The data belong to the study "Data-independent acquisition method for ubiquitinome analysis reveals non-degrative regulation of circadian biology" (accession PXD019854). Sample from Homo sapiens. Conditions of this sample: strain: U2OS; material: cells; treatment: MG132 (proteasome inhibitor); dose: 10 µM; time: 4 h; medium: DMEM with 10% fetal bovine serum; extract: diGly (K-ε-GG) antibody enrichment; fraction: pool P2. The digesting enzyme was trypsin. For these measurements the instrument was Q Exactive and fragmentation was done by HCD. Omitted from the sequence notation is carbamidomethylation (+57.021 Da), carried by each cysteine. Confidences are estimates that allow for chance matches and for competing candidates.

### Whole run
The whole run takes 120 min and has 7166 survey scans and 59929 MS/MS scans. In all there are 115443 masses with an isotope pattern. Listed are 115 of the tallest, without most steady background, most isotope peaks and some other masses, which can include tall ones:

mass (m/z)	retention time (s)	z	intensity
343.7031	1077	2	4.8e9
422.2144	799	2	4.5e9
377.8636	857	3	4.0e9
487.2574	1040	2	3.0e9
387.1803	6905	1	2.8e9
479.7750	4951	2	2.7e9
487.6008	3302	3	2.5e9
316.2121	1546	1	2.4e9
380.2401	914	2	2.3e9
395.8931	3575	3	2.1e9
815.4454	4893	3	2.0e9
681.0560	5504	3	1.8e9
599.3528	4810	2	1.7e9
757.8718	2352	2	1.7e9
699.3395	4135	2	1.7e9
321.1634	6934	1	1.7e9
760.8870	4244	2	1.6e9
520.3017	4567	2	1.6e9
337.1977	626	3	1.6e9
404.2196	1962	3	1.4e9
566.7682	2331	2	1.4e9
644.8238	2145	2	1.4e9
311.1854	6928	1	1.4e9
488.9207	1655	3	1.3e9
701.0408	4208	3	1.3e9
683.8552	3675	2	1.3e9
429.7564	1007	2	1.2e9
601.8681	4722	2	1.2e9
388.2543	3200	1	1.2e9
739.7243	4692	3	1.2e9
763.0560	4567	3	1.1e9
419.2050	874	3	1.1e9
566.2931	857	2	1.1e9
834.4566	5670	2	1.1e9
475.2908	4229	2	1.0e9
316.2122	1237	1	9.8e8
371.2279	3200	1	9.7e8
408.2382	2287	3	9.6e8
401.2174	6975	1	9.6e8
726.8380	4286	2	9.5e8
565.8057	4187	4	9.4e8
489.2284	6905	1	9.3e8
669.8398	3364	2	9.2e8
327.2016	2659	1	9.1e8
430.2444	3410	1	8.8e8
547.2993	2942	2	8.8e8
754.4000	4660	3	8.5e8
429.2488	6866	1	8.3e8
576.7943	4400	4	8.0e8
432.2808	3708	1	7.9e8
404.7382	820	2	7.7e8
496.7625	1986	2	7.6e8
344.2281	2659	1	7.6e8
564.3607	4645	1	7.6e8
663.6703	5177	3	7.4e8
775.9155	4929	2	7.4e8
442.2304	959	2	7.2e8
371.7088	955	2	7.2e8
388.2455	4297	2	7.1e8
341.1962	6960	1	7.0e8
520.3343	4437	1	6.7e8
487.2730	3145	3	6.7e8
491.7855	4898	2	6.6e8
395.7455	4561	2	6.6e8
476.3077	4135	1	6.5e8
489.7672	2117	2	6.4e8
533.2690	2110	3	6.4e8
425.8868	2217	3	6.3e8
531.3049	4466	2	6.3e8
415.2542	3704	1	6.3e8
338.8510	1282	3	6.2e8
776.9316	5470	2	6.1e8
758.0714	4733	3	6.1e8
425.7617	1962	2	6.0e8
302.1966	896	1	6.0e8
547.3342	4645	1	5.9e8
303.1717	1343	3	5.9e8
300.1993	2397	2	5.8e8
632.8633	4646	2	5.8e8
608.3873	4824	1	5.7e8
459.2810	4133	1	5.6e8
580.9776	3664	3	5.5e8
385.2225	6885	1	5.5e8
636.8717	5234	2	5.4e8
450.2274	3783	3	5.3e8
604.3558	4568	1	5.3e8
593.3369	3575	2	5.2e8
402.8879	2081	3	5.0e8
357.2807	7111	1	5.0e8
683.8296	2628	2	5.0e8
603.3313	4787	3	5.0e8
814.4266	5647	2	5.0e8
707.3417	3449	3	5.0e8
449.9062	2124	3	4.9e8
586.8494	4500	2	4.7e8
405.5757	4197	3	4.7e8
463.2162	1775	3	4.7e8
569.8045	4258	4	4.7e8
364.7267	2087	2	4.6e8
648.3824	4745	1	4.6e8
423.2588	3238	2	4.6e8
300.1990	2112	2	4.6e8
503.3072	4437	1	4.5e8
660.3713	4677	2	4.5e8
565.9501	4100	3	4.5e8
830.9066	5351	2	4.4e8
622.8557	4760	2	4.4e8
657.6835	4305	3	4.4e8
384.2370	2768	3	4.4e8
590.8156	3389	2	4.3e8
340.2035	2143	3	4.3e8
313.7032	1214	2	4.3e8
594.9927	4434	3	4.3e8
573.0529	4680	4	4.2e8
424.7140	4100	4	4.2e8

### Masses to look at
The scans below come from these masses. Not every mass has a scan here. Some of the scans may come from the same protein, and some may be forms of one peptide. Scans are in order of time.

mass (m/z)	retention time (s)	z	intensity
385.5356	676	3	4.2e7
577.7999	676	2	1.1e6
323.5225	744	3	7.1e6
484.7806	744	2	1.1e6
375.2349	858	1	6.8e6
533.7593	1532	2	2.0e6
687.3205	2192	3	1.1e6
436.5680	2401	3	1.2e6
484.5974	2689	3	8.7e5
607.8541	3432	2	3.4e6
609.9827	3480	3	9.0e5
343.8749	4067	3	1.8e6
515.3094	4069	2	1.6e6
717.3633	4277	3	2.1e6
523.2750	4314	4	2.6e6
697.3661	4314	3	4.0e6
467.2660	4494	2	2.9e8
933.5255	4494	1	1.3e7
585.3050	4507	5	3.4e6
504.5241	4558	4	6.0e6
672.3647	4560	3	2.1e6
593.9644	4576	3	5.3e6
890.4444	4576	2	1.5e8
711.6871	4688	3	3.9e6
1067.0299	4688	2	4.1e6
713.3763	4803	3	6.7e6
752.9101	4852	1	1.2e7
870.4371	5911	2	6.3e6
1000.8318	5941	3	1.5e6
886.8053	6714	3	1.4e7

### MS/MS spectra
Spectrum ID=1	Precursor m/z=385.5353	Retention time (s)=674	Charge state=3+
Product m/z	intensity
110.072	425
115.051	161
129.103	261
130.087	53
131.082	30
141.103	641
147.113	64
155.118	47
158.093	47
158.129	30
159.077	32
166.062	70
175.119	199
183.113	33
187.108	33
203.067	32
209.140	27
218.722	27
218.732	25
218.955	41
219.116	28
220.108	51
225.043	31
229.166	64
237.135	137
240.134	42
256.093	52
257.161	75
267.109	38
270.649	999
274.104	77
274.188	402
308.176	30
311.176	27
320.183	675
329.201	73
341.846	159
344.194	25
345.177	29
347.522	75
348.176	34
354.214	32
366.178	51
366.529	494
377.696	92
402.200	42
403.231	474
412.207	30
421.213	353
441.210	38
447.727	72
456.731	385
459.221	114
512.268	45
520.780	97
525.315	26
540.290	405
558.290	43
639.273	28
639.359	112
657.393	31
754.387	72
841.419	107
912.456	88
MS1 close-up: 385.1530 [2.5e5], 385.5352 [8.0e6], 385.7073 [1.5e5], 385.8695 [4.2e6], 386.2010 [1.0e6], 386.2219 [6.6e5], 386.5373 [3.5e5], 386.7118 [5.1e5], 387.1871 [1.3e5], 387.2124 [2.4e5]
Putative peptide: K(+114.04)ASDVHEVR, very strong, 99%
Fragment ions: [(270.649, "y4++"), (320.183, "y5++"), (403.231, "y3"), (110.072, "H immonium"), (540.290, "y4"), (274.188, "y2"), (456.731, "y8++"), (421.213, "y7++"), (175.119, "y1"), (237.135, "int VH"), (639.359, "y5"), (841.419, "y7"), (377.696, "y6++"), (912.456, "y8"), (274.104, "int ASD"), (257.161, "y2-NH3"), (754.387, "y6"), (447.727, "y8-H2O++"), (256.093, "int ASD-H2O"), (366.178, "int VHE"), (158.093, "y1-NH3"), (441.210, "b7++"), (267.109, "int HE"), (203.067, "int SD"), (159.077, "int AS"), (131.082, "int AS-CO"), (412.207, "y7-H2O++"), (209.140, "int VH-CO"), (311.176, "y5-H2O++")]

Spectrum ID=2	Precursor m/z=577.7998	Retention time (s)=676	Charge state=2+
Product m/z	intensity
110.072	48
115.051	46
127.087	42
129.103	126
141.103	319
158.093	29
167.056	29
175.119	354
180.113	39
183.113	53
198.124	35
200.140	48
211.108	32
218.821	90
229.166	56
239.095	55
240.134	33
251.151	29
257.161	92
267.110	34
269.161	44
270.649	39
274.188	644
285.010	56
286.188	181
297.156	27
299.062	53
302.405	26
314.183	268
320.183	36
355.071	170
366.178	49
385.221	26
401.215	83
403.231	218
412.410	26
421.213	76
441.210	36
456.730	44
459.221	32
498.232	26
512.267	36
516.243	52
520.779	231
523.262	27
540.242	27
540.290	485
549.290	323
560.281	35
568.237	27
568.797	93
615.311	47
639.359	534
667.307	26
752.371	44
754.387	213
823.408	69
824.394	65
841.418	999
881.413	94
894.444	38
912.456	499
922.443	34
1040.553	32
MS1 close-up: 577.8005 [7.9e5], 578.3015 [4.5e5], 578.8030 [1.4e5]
Same neutral mass as scan 1, at another charge and at about the same time. The peaks in common include scan 1's y4++, y5, y5++, y6, y7, y7++, y8 and y8++.
Putative peptide: K(+114.04)ASDVHEVR, very strong, 99%
Fragment ions: [(841.418, "y7"), (274.188, "y2"), (639.359, "y5"), (912.456, "y8"), (540.290, "y4"), (175.119, "y1"), (314.183, "b2"), (403.231, "y3"), (754.387, "y6"), (286.188, "a2"), (881.413, "b7"), (568.797, "p-H2O++"), (257.161, "y2-NH3"), (401.215, "b3"), (421.213, "y7++"), (823.408, "y7-H2O"), (824.394, "y7-NH3"), (516.243, "b4"), (366.178, "int VHE"), (110.072, "H immonium"), (615.311, "b5"), (752.371, "b6"), (456.730, "y8++"), (270.649, "y4++"), (894.444, "y8-H2O"), (441.210, "b7++"), (320.183, "y5++"), (267.110, "int HE"), (158.093, "y1-NH3"), (297.156, "b2-NH3"), (523.262, "y4-NH3"), (498.232, "b4-H2O"), (385.221, "y3-H2O")]

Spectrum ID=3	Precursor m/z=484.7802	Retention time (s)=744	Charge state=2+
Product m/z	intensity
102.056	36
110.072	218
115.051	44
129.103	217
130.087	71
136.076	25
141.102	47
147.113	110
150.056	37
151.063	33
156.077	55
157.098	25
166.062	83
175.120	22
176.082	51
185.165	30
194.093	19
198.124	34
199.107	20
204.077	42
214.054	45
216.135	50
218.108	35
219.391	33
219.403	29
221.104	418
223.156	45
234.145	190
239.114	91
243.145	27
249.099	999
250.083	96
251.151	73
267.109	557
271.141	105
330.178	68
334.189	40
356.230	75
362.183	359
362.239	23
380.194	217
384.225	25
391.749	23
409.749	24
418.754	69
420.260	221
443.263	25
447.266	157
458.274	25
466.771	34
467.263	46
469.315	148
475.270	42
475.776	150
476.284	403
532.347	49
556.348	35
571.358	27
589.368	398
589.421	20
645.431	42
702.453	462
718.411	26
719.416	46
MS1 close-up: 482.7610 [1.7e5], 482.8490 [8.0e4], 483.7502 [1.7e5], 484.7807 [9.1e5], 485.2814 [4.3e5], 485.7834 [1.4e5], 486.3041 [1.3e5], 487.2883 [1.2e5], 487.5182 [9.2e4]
Putative peptide: EHLLK(+114.04)SK, very strong, 99%
Fragment ions: [(249.099, "b2-H2O"), (267.109, "b2"), (702.453, "y5"), (476.284, "y3"), (589.368, "y4"), (362.183, "b3-H2O"), (420.260, "y6++"), (110.072, "H immonium"), (129.103, "y1-H2O"), (380.194, "b3"), (234.145, "y2"), (475.776, "p-H2O++"), (469.315, "int LLK(+114.04)"), (147.113, "y1"), (239.114, "a2"), (356.230, "int LK(+114.04)"), (251.151, "int HL"), (130.087, "y1-NH3"), (330.178, "int K(+114.04)S"), (216.135, "y2-H2O"), (223.156, "int HL-CO"), (475.270, "b4-H2O"), (102.056, "a1"), (556.348, "int LLK(+114.04)S"), (571.358, "y4-H2O"), (443.263, "int LK(+114.04)S"), (458.274, "y3-H2O")]

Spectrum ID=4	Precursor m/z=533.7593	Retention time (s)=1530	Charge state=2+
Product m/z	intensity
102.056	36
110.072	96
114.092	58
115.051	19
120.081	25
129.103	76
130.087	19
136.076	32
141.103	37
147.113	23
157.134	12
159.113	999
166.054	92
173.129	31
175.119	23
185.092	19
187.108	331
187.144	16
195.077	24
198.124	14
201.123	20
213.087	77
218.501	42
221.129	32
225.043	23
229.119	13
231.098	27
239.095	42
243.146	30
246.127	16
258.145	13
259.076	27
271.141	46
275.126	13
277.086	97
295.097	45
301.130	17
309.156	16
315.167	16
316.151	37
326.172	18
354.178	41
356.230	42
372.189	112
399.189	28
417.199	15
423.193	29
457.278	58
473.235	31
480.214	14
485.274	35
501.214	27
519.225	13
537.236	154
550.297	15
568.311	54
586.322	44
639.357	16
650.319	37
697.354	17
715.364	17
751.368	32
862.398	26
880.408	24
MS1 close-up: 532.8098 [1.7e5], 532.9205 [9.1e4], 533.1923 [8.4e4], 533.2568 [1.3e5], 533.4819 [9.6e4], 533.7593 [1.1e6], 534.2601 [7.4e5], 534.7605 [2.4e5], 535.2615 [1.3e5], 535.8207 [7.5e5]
Putative peptide: SVETLK(+114.04)EM(+15.99), very strong, 99%
Fragment ions: [(159.113, "a2"), (187.108, "b2"), (537.236, "y3"), (372.189, "int K(+114.04)E"), (277.086, "y2-H2O"), (166.054, "y1"), (457.278, "int TLK(+114.04)"), (295.097, "y2"), (586.322, "y4-CH4SO"), (356.230, "int LK(+114.04)"), (354.178, "int K(+114.04)E-H2O"), (316.151, "b3"), (650.319, "y4"), (102.056, "E immonium"), (485.274, "int LK(+114.04)E"), (751.368, "y5"), (473.235, "y3-CH4SO"), (399.189, "b4-H2O"), (231.098, "y2-CH4SO"), (862.398, "y6-H2O"), (880.408, "y6"), (201.123, "int VE-CO"), (417.199, "b4"), (519.225, "y3-H2O"), (229.119, "int VE")]

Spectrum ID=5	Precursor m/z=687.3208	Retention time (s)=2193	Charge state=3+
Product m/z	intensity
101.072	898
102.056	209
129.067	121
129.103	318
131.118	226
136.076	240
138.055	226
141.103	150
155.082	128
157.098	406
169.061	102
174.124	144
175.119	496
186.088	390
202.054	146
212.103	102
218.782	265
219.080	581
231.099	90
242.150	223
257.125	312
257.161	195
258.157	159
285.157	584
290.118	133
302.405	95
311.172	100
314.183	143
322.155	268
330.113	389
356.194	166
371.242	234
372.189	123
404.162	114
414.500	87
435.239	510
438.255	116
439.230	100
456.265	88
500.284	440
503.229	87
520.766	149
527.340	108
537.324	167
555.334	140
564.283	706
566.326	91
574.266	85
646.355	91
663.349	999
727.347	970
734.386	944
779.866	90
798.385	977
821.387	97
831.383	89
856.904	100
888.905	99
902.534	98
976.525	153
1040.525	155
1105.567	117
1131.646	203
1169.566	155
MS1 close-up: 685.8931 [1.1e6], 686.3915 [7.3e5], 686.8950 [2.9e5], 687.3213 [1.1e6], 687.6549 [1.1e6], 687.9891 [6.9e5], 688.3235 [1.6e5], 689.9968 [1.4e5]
Putative peptide: VGQAM(+15.99)ASTEEK(+114.04)AYEIM(+15.99)R, very strong, 99%
Fragment ions: [(663.349, "y5-CH4SO"), (798.385, "y6"), (727.347, "y5"), (734.386, "y6-CH4SO"), (101.072, "Q immonium"), (564.283, "y4"), (285.157, "b3"), (435.239, "y3"), (175.119, "y1"), (500.284, "y4-CH4SO"), (157.098, "b2"), (129.103, "a2"), (257.125, "int GQA"), (322.155, "y2"), (136.076, "Y immonium"), (371.242, "y3-CH4SO"), (102.056, "E immonium"), (257.161, "a3"), (356.194, "b4"), (258.157, "y2-CH4SO"), (1040.525, "y7"), (1169.566, "y8"), (976.525, "y7-CH4SO"), (520.766, "y7++"), (290.118, "int AM(+15.99)A"), (1105.567, "y8-CH4SO"), (404.162, "int GQAM(+15.99)"), (439.230, "b5-CH4SO"), (503.229, "b5"), (574.266, "b6")]

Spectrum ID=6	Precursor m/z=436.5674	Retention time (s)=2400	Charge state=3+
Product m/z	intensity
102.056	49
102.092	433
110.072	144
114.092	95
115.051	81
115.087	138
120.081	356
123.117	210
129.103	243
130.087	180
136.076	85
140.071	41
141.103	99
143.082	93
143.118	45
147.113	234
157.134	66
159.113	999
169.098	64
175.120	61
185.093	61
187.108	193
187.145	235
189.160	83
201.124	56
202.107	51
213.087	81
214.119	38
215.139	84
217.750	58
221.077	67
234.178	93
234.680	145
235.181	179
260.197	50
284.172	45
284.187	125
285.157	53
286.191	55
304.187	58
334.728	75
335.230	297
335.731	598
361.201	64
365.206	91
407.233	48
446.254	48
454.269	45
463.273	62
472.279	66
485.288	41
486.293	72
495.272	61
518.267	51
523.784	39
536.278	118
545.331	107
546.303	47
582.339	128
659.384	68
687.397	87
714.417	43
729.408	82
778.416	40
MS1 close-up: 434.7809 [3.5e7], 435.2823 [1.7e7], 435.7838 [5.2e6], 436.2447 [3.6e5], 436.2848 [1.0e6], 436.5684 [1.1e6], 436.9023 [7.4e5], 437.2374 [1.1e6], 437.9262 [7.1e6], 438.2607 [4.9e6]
Compared with scan 4, the neutral mass is about 241.18 Da heavier. Shared peaks include scan 4's b2. Shifted by that mass: that scan's y1 to 407.233 (y3 here), y2 to 536.278 (y4 here), y3 to 778.416 (y5 here).
Putative peptide: SVETLK(+114.04)EM(+15.99)IK, very strong, 99%
Fragment ions: [(159.113, "a2"), (129.103, "y1-H2O"), (147.113, "y1"), (187.108, "b2"), (130.087, "y1-NH3"), (536.278, "y4"), (472.279, "y4-CH4SO"), (169.098, "b2-H2O"), (518.267, "y4-H2O"), (260.197, "y2"), (102.056, "E immonium"), (446.254, "y6++"), (407.233, "y3"), (714.417, "y5-CH4SO"), (778.416, "y5")]

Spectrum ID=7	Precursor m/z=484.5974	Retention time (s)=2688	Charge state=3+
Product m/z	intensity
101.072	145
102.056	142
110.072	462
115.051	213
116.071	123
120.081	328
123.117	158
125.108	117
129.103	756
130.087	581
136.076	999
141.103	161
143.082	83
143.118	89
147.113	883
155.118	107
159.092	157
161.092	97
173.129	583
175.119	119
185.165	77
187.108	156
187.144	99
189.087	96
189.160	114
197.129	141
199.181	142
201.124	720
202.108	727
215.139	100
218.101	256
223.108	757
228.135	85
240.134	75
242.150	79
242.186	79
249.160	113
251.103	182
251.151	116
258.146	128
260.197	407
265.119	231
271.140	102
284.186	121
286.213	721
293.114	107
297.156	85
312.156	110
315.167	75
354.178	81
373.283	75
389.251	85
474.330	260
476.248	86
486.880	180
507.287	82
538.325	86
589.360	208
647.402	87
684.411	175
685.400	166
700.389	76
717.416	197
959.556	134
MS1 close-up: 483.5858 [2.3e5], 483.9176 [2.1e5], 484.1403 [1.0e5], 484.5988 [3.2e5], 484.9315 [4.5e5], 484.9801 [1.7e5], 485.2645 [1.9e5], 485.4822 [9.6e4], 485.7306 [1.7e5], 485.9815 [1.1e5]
Putative peptide: LSYEK(+114.04)QDTLLK, very strong, 99%
Fragment ions: [(136.076, "Y immonium"), (147.113, "y1"), (129.103, "y1-H2O"), (201.124, "b2"), (173.129, "a2"), (130.087, "y1-NH3"), (260.197, "y2"), (474.330, "y4"), (589.360, "y5"), (717.416, "y6"), (101.072, "Q immonium"), (102.056, "E immonium"), (959.556, "y7"), (187.144, "y3++"), (242.186, "y2-H2O"), (700.389, "y6-NH3"), (373.283, "y3")]

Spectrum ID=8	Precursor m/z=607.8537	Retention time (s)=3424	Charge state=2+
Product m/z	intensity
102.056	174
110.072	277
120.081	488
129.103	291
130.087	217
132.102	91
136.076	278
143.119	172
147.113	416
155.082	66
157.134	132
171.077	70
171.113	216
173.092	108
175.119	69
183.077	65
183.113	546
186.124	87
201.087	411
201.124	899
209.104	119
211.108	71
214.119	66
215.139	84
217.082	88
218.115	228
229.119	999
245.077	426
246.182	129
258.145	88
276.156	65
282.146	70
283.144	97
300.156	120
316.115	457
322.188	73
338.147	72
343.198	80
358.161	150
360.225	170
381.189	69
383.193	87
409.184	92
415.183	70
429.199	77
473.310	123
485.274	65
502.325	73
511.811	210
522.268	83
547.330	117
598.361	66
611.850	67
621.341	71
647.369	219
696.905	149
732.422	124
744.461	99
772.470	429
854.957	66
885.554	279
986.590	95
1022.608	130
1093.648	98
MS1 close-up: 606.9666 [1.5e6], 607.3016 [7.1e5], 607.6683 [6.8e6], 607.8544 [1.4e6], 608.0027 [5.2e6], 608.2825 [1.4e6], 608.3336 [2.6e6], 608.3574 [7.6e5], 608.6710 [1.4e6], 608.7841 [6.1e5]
Putative peptide: EVLEK(+114.04)LIEK, moderate, 80%
Fragment ions: [(229.119, "b2"), (201.124, "a2"), (147.113, "y1"), (129.103, "y1-H2O"), (130.087, "y1-NH3"), (102.056, "a1"), (744.461, "y5"), (986.590, "y7"), (258.145, "y2-H2O"), (502.325, "y4"), (211.108, "b2-H2O"), (598.361, "int LEK(+114.04)L"), (276.156, "y2"), (485.274, "int LEK(+114.04)")]

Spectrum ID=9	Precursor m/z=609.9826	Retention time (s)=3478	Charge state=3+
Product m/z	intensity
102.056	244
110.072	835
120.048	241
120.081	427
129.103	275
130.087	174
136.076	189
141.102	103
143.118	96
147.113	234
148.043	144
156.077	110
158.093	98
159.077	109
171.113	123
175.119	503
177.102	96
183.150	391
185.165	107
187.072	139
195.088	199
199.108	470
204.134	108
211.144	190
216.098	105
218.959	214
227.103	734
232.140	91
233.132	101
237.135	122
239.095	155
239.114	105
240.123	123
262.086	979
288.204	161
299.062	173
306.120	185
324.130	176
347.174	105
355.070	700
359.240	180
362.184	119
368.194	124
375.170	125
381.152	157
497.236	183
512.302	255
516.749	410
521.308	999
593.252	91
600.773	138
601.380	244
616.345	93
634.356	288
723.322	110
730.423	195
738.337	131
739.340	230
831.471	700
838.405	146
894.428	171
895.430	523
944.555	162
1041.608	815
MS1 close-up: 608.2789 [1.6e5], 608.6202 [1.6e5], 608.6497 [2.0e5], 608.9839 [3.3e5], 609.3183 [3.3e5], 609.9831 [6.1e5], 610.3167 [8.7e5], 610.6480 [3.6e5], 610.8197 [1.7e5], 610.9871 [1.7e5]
Putative peptide: GGM(+15.99)LGEPEPLTEK(+114.04)ALR, very strong, 99%
Fragment ions: [(521.308, "y8++"), (262.086, "b3"), (1041.608, "y8"), (831.471, "y6"), (175.119, "y1"), (634.356, "y10++"), (512.302, "y8-H2O++"), (102.056, "E immonium"), (601.380, "y4"), (730.423, "y5"), (497.236, "b6-CH4SO"), (359.240, "y3"), (944.555, "y7"), (288.204, "y2"), (375.170, "b4"), (368.194, "b5-CH4SO"), (347.174, "a4"), (158.093, "y1-NH3")]

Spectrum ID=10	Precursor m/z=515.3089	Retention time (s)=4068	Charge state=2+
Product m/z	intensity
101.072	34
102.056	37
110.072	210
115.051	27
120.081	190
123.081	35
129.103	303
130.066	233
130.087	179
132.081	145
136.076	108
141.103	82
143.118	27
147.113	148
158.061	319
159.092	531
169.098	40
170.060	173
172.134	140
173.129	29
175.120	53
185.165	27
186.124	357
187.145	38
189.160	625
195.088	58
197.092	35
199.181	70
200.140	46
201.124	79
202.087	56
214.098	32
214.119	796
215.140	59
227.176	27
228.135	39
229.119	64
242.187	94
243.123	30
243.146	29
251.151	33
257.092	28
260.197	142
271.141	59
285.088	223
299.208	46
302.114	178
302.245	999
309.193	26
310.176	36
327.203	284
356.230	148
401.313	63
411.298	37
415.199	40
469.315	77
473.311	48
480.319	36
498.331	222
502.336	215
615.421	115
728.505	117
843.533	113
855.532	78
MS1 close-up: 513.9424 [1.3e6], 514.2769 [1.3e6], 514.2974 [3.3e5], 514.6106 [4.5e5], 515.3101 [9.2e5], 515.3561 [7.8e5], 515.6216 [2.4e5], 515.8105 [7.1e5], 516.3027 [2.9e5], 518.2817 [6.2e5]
Putative peptide: WDLIK(+114.04)LK, very strong, 99%
Fragment ions: [(159.092, "W immonium"), (129.103, "y1-H2O"), (502.336, "y3"), (130.087, "y1-NH3"), (302.114, "b2"), (147.113, "y1"), (260.197, "y2"), (728.505, "y5"), (615.421, "y4"), (843.533, "y6"), (242.187, "y2-H2O"), (415.199, "b3")]

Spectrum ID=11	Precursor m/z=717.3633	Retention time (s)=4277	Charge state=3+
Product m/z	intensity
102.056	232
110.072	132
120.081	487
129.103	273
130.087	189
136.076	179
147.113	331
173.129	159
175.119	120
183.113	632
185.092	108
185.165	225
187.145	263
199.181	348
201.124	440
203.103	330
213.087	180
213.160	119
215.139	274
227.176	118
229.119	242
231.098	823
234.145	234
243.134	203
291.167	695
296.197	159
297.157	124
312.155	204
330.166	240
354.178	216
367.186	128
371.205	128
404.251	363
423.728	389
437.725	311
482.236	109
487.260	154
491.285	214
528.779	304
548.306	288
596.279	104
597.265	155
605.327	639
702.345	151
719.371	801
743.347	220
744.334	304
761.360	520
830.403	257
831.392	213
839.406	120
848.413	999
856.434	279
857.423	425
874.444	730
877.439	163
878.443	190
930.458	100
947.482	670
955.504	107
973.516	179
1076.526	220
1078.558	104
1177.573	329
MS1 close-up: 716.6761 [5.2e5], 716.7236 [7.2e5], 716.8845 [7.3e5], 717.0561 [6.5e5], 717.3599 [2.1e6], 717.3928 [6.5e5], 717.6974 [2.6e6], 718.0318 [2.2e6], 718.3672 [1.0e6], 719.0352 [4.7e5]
Putative peptide: QK(+114.04)GADFLVTEVENGGSLGSK, very strong, 99%
Fragment ions: [(848.413, "y9"), (231.098, "int TE"), (719.371, "y8"), (874.444, "b7"), (291.167, "y3"), (947.482, "y10"), (605.327, "y7"), (183.113, "int VT-H2O"), (761.360, "b6"), (120.081, "F immonium"), (201.124, "int VT"), (857.423, "b7-NH3"), (404.251, "y4"), (147.113, "y1"), (203.103, "int TE-CO"), (1177.573, "y12"), (437.725, "b7++"), (744.334, "b6-NH3"), (528.779, "b9-H2O++"), (548.306, "y6"), (856.434, "b7-H2O"), (129.103, "y1-H2O"), (830.403, "b15++"), (229.119, "int EV"), (330.166, "int VTE"), (234.145, "y2"), (102.056, "E immonium"), (185.165, "int LV-CO"), (743.347, "b6-H2O"), (1076.526, "y11"), (354.178, "b2-NH3"), (491.285, "y5"), (831.392, "y9-NH3"), (312.155, "int VTE-H2O"), (130.087, "y1-NH3"), (213.087, "int TE-H2O"), (973.516, "b8"), (173.129, "int VT-CO"), (597.265, "b5-NH3"), (487.260, "b8++"), (702.345, "y8-NH3"), (371.205, "b2"), (213.160, "int LV"), (482.236, "b4-NH3"), (955.504, "b8-H2O"), (596.279, "b5-H2O"), (930.458, "b17++")]

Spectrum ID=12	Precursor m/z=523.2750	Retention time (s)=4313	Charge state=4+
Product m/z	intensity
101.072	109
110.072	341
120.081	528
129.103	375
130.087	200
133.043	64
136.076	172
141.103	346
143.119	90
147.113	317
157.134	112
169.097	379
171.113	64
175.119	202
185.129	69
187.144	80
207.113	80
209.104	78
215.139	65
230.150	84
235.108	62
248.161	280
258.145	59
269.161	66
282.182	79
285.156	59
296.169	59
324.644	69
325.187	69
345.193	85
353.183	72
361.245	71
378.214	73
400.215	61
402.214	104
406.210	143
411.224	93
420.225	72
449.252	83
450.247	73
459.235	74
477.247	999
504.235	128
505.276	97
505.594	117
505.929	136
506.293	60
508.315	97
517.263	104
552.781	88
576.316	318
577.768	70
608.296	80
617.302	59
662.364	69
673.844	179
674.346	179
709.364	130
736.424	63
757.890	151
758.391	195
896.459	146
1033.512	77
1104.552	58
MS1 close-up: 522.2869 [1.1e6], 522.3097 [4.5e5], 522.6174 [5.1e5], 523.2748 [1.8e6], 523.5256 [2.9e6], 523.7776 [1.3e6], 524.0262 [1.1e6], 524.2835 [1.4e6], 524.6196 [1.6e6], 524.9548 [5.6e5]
Putative peptide: K(+114.04)YAVPALEAHCVEFLTK, very strong, 99%
Fragment ions: [(477.247, "b3"), (120.081, "F immonium"), (169.097, "int PA"), (129.103, "y1-H2O"), (141.103, "int PA-CO"), (110.072, "H immonium"), (576.316, "b4"), (147.113, "y1"), (248.161, "y2"), (130.087, "y1-NH3"), (758.391, "y13++ M+1"), (674.346, "y11++ M+1"), (673.844, "y11++"), (136.076, "Y immonium"), (757.890, "y13++"), (896.459, "y7"), (406.210, "b2"), (505.929, "y13+++ M+1"), (709.364, "y12++"), (505.594, "y13+++"), (157.134, "int AL-CO"), (517.263, "y8++"), (508.315, "y4"), (411.224, "int PALE"), (143.119, "int AV-CO"), (552.781, "y9++"), (230.150, "y2-H2O"), (449.252, "a3"), (187.144, "int LT-CO"), (608.296, "y10-H2O++"), (207.113, "int YA-CO"), (282.182, "int PAL"), (209.104, "int AH"), (1033.512, "y8"), (459.235, "b3-H2O"), (378.214, "a2"), (361.245, "y3"), (185.129, "int AL"), (215.139, "int LT"), (133.043, "C(cam) immonium"), (171.113, "int AV"), (736.424, "y6"), (235.108, "int YA"), (617.302, "y10++"), (1104.552, "y9")]

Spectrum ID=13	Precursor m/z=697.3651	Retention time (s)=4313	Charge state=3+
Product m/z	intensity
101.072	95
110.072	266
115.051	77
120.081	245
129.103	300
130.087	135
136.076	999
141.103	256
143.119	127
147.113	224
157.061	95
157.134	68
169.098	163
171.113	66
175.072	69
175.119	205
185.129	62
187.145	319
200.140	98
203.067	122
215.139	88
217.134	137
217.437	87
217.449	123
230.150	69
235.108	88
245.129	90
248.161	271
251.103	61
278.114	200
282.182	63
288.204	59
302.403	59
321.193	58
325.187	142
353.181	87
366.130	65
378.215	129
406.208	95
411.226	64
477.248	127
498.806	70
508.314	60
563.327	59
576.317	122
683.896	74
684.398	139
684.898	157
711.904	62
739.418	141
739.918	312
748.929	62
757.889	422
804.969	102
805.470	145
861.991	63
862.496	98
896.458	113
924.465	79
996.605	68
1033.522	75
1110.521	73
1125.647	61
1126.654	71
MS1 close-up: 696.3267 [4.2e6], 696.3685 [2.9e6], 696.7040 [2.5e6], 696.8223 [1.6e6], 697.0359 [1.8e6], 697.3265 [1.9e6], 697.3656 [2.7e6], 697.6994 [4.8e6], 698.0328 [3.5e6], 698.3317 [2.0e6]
Same neutral mass as scan 12, at another charge and at about the same time. Recurring here: scan 12's b3, b4, y1, y2, y4, y7, y8 and y13++.
Putative peptide: K(+114.04)YAVPALEAHCVEFLTK, very strong, 99%
Fragment ions: [(136.076, "Y immonium"), (757.889, "y13++"), (129.103, "y1-H2O"), (248.161, "y2"), (110.072, "H immonium"), (120.081, "F immonium"), (147.113, "y1"), (130.087, "y1-NH3"), (378.215, "a2"), (477.248, "b3"), (576.317, "b4"), (896.458, "y7"), (406.208, "b2"), (1033.522, "y8"), (230.150, "y2-H2O"), (411.226, "int PALE"), (282.182, "int PAL"), (508.314, "y4")]

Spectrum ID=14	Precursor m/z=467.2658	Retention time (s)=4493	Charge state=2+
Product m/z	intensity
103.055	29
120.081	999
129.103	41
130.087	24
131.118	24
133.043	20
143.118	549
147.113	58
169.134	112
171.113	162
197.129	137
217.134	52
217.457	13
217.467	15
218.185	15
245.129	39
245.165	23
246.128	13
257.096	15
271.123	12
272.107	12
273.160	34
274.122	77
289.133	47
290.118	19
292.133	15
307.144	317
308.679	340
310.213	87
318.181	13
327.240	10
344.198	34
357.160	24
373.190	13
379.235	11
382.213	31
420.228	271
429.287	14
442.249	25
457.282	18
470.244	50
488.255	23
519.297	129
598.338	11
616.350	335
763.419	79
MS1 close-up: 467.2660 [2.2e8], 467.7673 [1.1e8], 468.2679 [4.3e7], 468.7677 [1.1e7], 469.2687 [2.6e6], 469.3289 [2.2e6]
Putative peptide: GIFPVLCK, strong, 90%
Fragment ions: [(120.081, "F immonium"), (143.118, "a2"), (308.679, "y5++"), (616.350, "y5"), (307.144, "y2"), (420.228, "y3"), (171.113, "b2"), (197.129, "int PV"), (519.297, "y4"), (169.134, "int PV-CO"), (310.213, "int PVL"), (763.419, "y6"), (274.122, "int LC"), (147.113, "y1"), (217.134, "int FP-CO"), (470.244, "int PVLC"), (289.133, "y2-H2O"), (129.103, "y1-H2O"), (245.129, "int FP"), (344.198, "int FPV"), (382.213, "y6++"), (130.087, "y1-NH3"), (133.043, "C(cam) immonium"), (290.118, "y2-NH3"), (457.282, "int IFPV"), (246.128, "int LC-CO"), (373.190, "int VLC"), (318.181, "b3")]

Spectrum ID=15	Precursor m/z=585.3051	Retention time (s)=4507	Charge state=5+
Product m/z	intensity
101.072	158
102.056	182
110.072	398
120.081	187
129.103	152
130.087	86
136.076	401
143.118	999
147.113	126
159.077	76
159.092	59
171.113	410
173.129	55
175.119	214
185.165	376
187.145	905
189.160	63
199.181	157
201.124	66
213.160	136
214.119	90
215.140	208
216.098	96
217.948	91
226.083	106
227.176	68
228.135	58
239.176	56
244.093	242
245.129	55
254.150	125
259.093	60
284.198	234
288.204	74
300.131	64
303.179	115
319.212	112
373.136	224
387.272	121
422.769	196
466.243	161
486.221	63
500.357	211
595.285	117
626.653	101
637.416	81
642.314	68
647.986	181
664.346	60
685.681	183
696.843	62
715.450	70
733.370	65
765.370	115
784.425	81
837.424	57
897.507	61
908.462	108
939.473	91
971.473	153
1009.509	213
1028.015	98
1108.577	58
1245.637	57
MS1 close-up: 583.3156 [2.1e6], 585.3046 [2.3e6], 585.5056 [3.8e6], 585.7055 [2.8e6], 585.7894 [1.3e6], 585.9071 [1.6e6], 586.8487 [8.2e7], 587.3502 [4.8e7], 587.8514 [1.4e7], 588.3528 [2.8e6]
Putative peptide: GLLVNEEILGNQIHM(+15.99)HVTAK(+114.04)EYGAR, very strong, 99%
Fragment ions: [(143.118, "a2"), (171.113, "b2"), (136.076, "Y immonium"), (110.072, "H immonium"), (185.165, "int LV-CO"), (244.093, "int NE"), (284.198, "b3"), (373.136, "int NEE"), (175.119, "y1"), (1009.509, "y8"), (685.681, "y17+++"), (102.056, "E immonium"), (647.986, "y16+++"), (466.243, "y4"), (101.072, "Q immonium"), (199.181, "int LL-CO"), (971.473, "y16++"), (213.160, "int LV"), (595.285, "y5"), (303.179, "y3"), (765.370, "y12++"), (908.462, "y7"), (226.083, "int NE-H2O"), (1028.015, "y17++"), (216.098, "int NE-CO"), (939.473, "y16-CH4SO++"), (214.119, "int VN"), (227.176, "int LL"), (201.124, "int VT"), (733.370, "y12-CH4SO++"), (300.131, "int GNQ"), (486.221, "int NEEI"), (696.843, "y11++"), (259.093, "int EE"), (1108.577, "y9"), (1245.637, "y10"), (837.424, "y6"), (173.129, "int VT-CO")]

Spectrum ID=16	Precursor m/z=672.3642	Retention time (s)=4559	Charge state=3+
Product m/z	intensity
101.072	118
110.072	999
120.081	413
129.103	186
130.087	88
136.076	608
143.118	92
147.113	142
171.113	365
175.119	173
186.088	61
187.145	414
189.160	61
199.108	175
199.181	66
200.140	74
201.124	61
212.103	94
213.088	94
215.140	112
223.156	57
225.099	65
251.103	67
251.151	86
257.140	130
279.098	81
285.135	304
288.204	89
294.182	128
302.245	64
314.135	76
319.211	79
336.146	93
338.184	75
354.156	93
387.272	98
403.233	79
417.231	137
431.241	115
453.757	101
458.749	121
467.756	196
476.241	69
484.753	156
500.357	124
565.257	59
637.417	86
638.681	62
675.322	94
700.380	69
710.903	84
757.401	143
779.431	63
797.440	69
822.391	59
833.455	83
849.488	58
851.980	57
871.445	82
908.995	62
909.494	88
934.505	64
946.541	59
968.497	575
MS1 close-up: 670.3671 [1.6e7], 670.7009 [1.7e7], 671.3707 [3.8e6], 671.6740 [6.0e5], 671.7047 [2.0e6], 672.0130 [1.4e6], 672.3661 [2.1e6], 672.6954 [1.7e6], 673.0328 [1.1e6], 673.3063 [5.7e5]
Putative peptide: TPN(+0.98)GLILSHLPNGPTAHFK, strong, 95%
Fragment ions: [(110.072, "H immonium"), (968.497, "y9"), (120.081, "F immonium"), (171.113, "a2"), (285.135, "int HF"), (467.756, "b9++"), (129.103, "y1-H2O"), (199.108, "b2"), (484.753, "y9++"), (757.401, "y7"), (147.113, "y1"), (257.140, "int HF-CO"), (294.182, "y2"), (458.749, "b9-H2O++"), (431.241, "y3"), (212.103, "int PN"), (213.088, "int PN(+0.98)"), (130.087, "y1-NH3"), (909.494, "y17++ M+1"), (251.151, "int HL"), (871.445, "y8"), (314.135, "b3"), (338.184, "int LSH"), (700.380, "y6"), (797.440, "b8"), (476.241, "y9-NH3++"), (225.099, "int SH"), (934.505, "b9"), (779.431, "b8-H2O"), (638.681, "y18+++"), (908.995, "y17++"), (201.124, "int LS"), (223.156, "int HL-CO")]

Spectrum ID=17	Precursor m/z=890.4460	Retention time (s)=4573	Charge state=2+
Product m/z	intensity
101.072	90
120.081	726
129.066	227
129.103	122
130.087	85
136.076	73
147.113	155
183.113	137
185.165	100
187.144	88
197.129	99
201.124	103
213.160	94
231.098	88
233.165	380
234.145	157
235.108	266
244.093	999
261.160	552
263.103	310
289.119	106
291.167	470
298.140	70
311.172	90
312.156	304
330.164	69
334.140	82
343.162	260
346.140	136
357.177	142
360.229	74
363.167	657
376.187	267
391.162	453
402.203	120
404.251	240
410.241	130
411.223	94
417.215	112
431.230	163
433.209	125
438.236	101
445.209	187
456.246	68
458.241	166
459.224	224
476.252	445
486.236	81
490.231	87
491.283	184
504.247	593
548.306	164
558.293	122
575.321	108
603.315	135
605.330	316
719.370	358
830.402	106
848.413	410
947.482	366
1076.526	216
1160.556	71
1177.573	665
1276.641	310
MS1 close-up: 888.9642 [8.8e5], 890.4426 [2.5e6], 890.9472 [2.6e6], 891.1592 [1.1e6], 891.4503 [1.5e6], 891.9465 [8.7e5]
Relative to scan 11, the neutral mass is about 370.19 Da lighter. Recurring here: scan 11's y5, y6, y7, y8, y9, y10, y11 and y12. Shifted by that mass: scan 11's b6 to 391.162 (b4 here), b7 to 504.247 (b5 here), b8 to 603.315 (b6 here).
Putative peptide: GADFLVTEVENGGSLGSK, very strong, 99%
Fragment ions: [(244.093, "b3"), (120.081, "F immonium"), (1177.573, "y12"), (363.167, "a4"), (504.247, "b5"), (261.160, "int FL"), (291.167, "y3"), (391.162, "b4"), (476.252, "a5"), (848.413, "y9"), (233.165, "int FL-CO"), (947.482, "y10"), (719.370, "y8"), (605.330, "y7"), (1276.641, "y13"), (263.103, "int DF"), (312.156, "int VTE-H2O"), (376.187, "int DFL"), (235.108, "int DF-CO"), (343.162, "int VEN"), (404.251, "y4"), (129.066, "b2"), (1076.526, "y11"), (491.283, "y5"), (548.306, "y6"), (234.145, "y2"), (147.113, "y1"), (183.113, "int VT-H2O"), (603.315, "b6"), (129.103, "y1-H2O"), (575.321, "a6"), (830.402, "y9-H2O"), (201.124, "int VT"), (185.165, "int LV-CO"), (213.160, "int LV"), (101.072, "a2"), (231.098, "int TE"), (130.087, "y1-NH3"), (334.140, "int ADF"), (486.236, "b5-H2O"), (360.229, "int FLV"), (1160.556, "y12-NH3"), (330.164, "int VTE")]

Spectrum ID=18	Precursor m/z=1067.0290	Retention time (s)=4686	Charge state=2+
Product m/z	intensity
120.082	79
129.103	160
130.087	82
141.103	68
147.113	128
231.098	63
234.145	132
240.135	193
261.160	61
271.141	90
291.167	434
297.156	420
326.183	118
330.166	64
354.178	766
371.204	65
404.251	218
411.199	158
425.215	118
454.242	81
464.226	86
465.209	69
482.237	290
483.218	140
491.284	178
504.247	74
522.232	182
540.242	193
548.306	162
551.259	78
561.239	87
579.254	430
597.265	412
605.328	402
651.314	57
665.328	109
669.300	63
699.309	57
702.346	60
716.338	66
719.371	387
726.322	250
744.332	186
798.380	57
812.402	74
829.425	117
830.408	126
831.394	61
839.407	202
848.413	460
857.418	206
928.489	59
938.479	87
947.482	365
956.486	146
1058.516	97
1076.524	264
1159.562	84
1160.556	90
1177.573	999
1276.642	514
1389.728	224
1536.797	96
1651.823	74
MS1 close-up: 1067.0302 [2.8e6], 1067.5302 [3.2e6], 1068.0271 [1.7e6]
Compared with scan 11, this peptide measures about 17.02 Da lighter. The peaks in common include scan 11's y5, y6, y7, y8, y9, y10, y11 and y12. Moved by the same mass: that scan's b2 to 354.178, b6 to 744.332, b7 to 857.418, b8 to 956.486.
Putative peptide: (-17.03)-QK(+114.04)GADFLVTEVENGGSLGSK, very strong, 99%
Fragment ions: [(1177.573, "y12"), (354.178, "b2"), (1276.642, "y13"), (848.413, "y9"), (291.167, "y3"), (579.254, "b5-H2O"), (597.265, "b5"), (605.328, "y7"), (719.371, "y8"), (947.482, "y10"), (482.237, "b4"), (1076.524, "y11"), (726.322, "b6-H2O"), (1389.728, "y14"), (404.251, "y4"), (857.418, "b7"), (839.407, "b7-H2O"), (744.332, "b6"), (491.284, "y5"), (548.306, "y6"), (129.103, "y1-H2O"), (411.199, "b3"), (956.486, "b8"), (234.145, "y2"), (147.113, "y1"), (830.408, "y9-H2O"), (326.183, "a2"), (829.425, "a7"), (1058.516, "p-NH3++"), (1536.797, "y15"), (1160.556, "y12-NH3"), (938.479, "b8-H2O"), (464.226, "b4-H2O"), (1159.562, "y12-H2O"), (130.087, "y1-NH3"), (454.242, "a4"), (120.082, "F immonium"), (1651.823, "y16"), (465.209, "b4-NH3"), (716.338, "a6"), (371.204, "int K(+114.04)GA"), (330.166, "int VTE"), (231.098, "int TE"), (831.394, "y9-NH3"), (261.160, "int FL"), (702.346, "y8-NH3"), (928.489, "a8")]

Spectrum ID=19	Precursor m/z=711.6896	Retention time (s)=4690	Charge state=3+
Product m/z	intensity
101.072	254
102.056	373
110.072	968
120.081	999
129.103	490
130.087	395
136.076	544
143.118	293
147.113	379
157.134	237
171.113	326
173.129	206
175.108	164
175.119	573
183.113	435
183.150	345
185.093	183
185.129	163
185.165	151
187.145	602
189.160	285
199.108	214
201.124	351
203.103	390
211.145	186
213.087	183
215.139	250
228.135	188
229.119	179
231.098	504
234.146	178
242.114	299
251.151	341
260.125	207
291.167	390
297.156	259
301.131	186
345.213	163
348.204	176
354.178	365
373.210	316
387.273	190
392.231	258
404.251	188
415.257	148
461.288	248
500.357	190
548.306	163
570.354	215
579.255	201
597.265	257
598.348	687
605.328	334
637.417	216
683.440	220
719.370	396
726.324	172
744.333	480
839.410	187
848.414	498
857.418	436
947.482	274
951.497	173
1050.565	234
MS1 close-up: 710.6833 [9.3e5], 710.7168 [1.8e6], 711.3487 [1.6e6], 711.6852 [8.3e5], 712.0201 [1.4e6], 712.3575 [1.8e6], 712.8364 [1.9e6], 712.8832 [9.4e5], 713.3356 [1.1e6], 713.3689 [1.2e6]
Same neutral mass as scan 18, in a different charge state and at about the same time. Recurring here: scan 18's y2, y3, y4, y6, y7, y8, y9 and y10.
Putative peptide: (-17.03)-QK(+114.04)GADFLVTEVENGGSLGSK, very strong, 99%
Fragment ions: [(120.081, "F immonium"), (848.414, "y9"), (129.103, "y1-H2O"), (744.333, "b6"), (857.418, "b7"), (719.370, "y8"), (130.087, "y1-NH3"), (291.167, "y3"), (147.113, "y1"), (102.056, "E immonium"), (354.178, "b2"), (605.328, "y7"), (947.482, "y10"), (597.265, "b5"), (101.072, "Q immonium"), (579.255, "b5-H2O"), (404.251, "y4"), (839.410, "b7-H2O"), (234.146, "y2"), (726.324, "b6-H2O"), (548.306, "y6")]

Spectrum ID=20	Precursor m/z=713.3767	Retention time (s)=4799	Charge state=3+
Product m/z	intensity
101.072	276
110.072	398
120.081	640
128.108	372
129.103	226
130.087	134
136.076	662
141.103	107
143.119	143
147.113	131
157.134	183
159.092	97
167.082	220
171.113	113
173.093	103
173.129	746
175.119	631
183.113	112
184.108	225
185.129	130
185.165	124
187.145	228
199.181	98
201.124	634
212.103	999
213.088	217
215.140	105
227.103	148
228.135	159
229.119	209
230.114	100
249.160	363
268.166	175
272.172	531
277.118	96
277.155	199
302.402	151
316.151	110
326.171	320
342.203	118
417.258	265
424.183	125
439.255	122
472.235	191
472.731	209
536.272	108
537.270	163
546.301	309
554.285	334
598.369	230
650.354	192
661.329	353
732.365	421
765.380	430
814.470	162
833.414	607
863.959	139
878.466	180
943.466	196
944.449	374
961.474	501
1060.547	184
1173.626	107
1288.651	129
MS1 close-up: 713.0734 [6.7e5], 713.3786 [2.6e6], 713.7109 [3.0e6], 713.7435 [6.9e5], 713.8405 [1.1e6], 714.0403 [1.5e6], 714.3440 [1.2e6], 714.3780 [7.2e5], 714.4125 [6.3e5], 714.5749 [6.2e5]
Putative peptide: VTPNPDLLDLVQTADEK(+114.04)R, very strong, 99%
Fragment ions: [(173.129, "a2"), (201.124, "b2"), (175.119, "y1"), (833.414, "y6"), (961.474, "y7"), (732.365, "y5"), (944.449, "y7-NH3"), (661.329, "y4"), (554.285, "int PDLLD"), (326.171, "int PDL"), (546.301, "y3"), (101.072, "Q immonium"), (417.258, "y2"), (472.731, "y7-NH3++"), (943.466, "y7-H2O"), (650.354, "int PNPDLL"), (472.235, "y7-H2O++"), (1060.547, "y8"), (537.270, "int PNPDL"), (863.959, "y14++"), (1288.651, "y10"), (424.183, "int PNPD"), (439.255, "int PDLL"), (342.203, "int DLL"), (183.113, "b2-H2O"), (1173.626, "y9")]

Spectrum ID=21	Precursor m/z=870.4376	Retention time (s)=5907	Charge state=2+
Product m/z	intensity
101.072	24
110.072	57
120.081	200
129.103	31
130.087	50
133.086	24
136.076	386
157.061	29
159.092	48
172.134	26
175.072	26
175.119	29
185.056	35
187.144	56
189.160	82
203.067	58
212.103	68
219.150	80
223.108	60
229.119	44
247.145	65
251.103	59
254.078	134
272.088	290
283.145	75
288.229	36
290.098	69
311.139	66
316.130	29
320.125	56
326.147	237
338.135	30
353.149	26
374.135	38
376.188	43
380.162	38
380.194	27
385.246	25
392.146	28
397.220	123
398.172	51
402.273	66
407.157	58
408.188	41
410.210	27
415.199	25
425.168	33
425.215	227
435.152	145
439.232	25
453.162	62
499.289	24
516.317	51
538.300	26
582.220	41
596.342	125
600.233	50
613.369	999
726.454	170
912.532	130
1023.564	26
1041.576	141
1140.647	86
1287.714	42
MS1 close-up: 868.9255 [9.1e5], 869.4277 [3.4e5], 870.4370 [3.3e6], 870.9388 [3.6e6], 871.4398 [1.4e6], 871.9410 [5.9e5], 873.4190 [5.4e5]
Putative peptide: no reliable match

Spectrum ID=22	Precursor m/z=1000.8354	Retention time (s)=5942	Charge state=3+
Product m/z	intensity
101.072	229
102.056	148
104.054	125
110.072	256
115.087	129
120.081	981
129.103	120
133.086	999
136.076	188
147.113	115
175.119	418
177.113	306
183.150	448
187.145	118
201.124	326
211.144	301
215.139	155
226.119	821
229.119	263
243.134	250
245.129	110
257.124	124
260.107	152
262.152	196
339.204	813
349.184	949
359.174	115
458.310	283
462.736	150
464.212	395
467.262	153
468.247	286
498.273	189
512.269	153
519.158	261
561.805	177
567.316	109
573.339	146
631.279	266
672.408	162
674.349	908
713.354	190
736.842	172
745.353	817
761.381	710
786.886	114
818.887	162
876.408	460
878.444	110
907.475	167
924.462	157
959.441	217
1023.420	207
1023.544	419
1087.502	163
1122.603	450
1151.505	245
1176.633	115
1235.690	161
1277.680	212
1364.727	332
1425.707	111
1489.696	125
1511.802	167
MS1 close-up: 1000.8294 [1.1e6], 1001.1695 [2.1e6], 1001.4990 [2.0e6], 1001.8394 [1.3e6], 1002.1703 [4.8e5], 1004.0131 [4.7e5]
Putative peptide: EVMQVLSHVVLEFPLQQM(+15.99)DSPLDSSR, strong, 95%
Fragment ions: [(120.081, "F immonium"), (349.184, "y3"), (674.349, "y6"), (745.353, "y13++"), (339.204, "int PLQ"), (761.381, "y7"), (876.408, "y8"), (1122.603, "b10"), (183.150, "int PL-CO"), (175.119, "y1"), (464.212, "y4"), (1364.727, "b12"), (201.124, "a2"), (211.144, "int PL"), (631.279, "y11-H2O++"), (229.119, "b2"), (110.072, "H immonium"), (243.134, "int LE"), (1151.505, "y10"), (101.072, "Q immonium"), (959.441, "y9-CH4SO"), (262.152, "y2"), (713.354, "y13-CH4SO++"), (561.805, "b10++"), (736.842, "y13-NH3++"), (1511.802, "b13"), (1087.502, "y10-CH4SO"), (818.887, "y14++"), (1235.690, "b11"), (924.462, "b8"), (215.139, "int LE-CO"), (512.269, "b9++"), (467.262, "int PLQQ"), (260.107, "int MQ"), (462.736, "b8++"), (102.056, "a1"), (104.054, "M immonium"), (1489.696, "y13"), (257.124, "int QQ"), (359.174, "int VMQ"), (786.886, "y14-CH4SO++"), (1425.707, "y13-CH4SO"), (245.129, "int FP")]

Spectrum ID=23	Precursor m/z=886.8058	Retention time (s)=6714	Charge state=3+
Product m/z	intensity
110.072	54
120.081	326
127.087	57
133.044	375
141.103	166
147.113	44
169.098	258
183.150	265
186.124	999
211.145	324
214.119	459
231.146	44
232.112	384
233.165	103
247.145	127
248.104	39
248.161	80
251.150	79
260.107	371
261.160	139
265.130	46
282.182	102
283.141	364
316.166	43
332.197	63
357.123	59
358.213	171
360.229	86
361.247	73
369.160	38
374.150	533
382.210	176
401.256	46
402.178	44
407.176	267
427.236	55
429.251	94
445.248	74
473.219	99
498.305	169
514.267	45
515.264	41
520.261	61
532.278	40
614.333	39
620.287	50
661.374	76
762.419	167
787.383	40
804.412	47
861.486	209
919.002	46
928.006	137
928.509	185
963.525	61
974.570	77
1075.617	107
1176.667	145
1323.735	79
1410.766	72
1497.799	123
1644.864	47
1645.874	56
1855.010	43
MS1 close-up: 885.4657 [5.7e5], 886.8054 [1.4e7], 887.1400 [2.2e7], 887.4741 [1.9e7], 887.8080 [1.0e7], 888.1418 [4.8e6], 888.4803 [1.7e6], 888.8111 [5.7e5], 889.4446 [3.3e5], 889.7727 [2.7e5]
Putative peptide: NVCVFLAPLFSSFTTIVTYHLTK, very strong, 99%
Fragment ions: [(186.124, "a2"), (374.150, "b3"), (214.119, "b2"), (232.112, "int VC-CO"), (133.044, "C(cam) immonium"), (260.107, "int VC"), (120.081, "F immonium"), (211.145, "int PL"), (407.176, "int CVF"), (183.150, "int PL-CO"), (169.098, "int AP"), (861.486, "y7"), (928.509, "y16++ M+1"), (358.213, "int PLF"), (498.305, "y4"), (762.419, "y6"), (141.103, "int AP-CO"), (1176.667, "y10"), (261.160, "int FL"), (928.006, "y16++"), (247.145, "int VF"), (1497.799, "y13"), (1075.617, "y9"), (233.165, "int FL-CO"), (282.182, "int LAP"), (473.219, "b4"), (429.251, "int FLAP"), (360.229, "int VFL"), (248.161, "y2"), (1323.735, "y11"), (251.150, "int HL"), (974.570, "y8"), (661.374, "y5"), (445.248, "int PLFS"), (361.247, "y3"), (1410.766, "y12"), (332.197, "int FLA"), (520.261, "int CVFL"), (963.525, "y17++"), (357.123, "b3-NH3"), (1645.874, "y14 M+1"), (110.072, "H immonium"), (620.287, "b5"), (1644.864, "y14"), (804.412, "b7"), (919.002, "y16-H2O++"), (147.113, "y1"), (402.178, "int TYH"), (1855.010, "y16"), (515.264, "int TYHL"), (787.383, "b7-NH3"), (532.278, "int PLFSS")]

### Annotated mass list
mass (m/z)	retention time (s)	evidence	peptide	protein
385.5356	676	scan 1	K(+114.04)ASDVHEVR	PKM
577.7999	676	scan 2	K(+114.04)ASDVHEVR	PKM
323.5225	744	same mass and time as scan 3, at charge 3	EHLLK(+114.04)SK	EIF2B5
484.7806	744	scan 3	EHLLK(+114.04)SK	EIF2B5
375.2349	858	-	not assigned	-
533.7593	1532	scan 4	SVETLK(+114.04)EM(+15.99)	PKM
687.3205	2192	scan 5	VGQAM(+15.99)ASTEEK(+114.04)AYEIM(+15.99)R	STT3A
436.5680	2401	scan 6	SVETLK(+114.04)EM(+15.99)IK	PKM
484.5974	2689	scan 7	LSYEK(+114.04)QDTLLK	STT3A
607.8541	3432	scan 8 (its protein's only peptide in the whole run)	EVLEK(+114.04)LIEK (uncertain)	DPM1, if the peptide is right (rests on one peptide)
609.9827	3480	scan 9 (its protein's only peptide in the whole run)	GGM(+15.99)LGEPEPLTEK(+114.04)ALR	CEP104 (rests on one peptide)
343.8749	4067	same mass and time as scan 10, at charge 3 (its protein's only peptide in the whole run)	WDLIK(+114.04)LK	LINE-1 retrotransposable element ORF2 protein (O00370) (rests on one peptide)
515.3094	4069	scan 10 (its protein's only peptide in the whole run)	WDLIK(+114.04)LK	LINE-1 retrotransposable element ORF2 protein (O00370) (rests on one peptide)
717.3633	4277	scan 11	QK(+114.04)GADFLVTEVENGGSLGSK	PKM
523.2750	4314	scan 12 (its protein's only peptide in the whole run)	K(+114.04)YAVPALEAHCVEFLTK	BTBD1 (rests on one peptide)
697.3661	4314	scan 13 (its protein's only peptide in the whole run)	K(+114.04)YAVPALEAHCVEFLTK	BTBD1 (rests on one peptide)
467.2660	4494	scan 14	GIFPVLCK	PKM
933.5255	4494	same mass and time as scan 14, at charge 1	GIFPVLCK	PKM
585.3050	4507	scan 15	GLLVNEEILGNQIHM(+15.99)HVTAK(+114.04)EYGAR	EIF2B5
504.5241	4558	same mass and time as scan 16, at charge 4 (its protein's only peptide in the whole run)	TPN(+0.98)GLILSHLPNGPTAHFK	RPF1 (rests on one peptide)
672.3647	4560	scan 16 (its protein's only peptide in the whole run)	TPN(+0.98)GLILSHLPNGPTAHFK	RPF1 (rests on one peptide)
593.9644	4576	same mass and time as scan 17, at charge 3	GADFLVTEVENGGSLGSK	PKM
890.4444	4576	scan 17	GADFLVTEVENGGSLGSK	PKM
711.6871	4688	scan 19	(-17.03)-QK(+114.04)GADFLVTEVENGGSLGSK	PKM
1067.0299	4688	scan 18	(-17.03)-QK(+114.04)GADFLVTEVENGGSLGSK	PKM
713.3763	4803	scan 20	VTPNPDLLDLVQTADEK(+114.04)R	SYNPO (or a close relative)
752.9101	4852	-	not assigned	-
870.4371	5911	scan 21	not assigned	-
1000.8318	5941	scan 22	EVMQVLSHVVLEFPLQQM(+15.99)DSPLDSSR	EIF2B5
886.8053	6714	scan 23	NVCVFLAPLFSSFTTIVTYHLTK	STT3A

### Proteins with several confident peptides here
- Scans 1, 2, 4, 6, 11, 14, 17, 18 and 19: 6 peptides of Pyruvate kinase PKM (PKM, P14618). These scans cover residues 57-66, 187-206, 247-255 and 468-475 of its 531 residues.
- Scans 3, 15 and 22: 3 peptides of Translation initiation factor eIF2B subunit epsilon (EIF2B5, Q13144). These scans cover residues 104-110, 275-299 and 591-616 of its 721 residues.
- Scans 5, 7 and 23: 3 peptides of Dolichyl-diphosphooligosaccharide--protein glycosyltransferase subunit STT3A (STT3A, P46977). These scans cover residues 9-19, 114-136 and 555-571 of its 705 residues.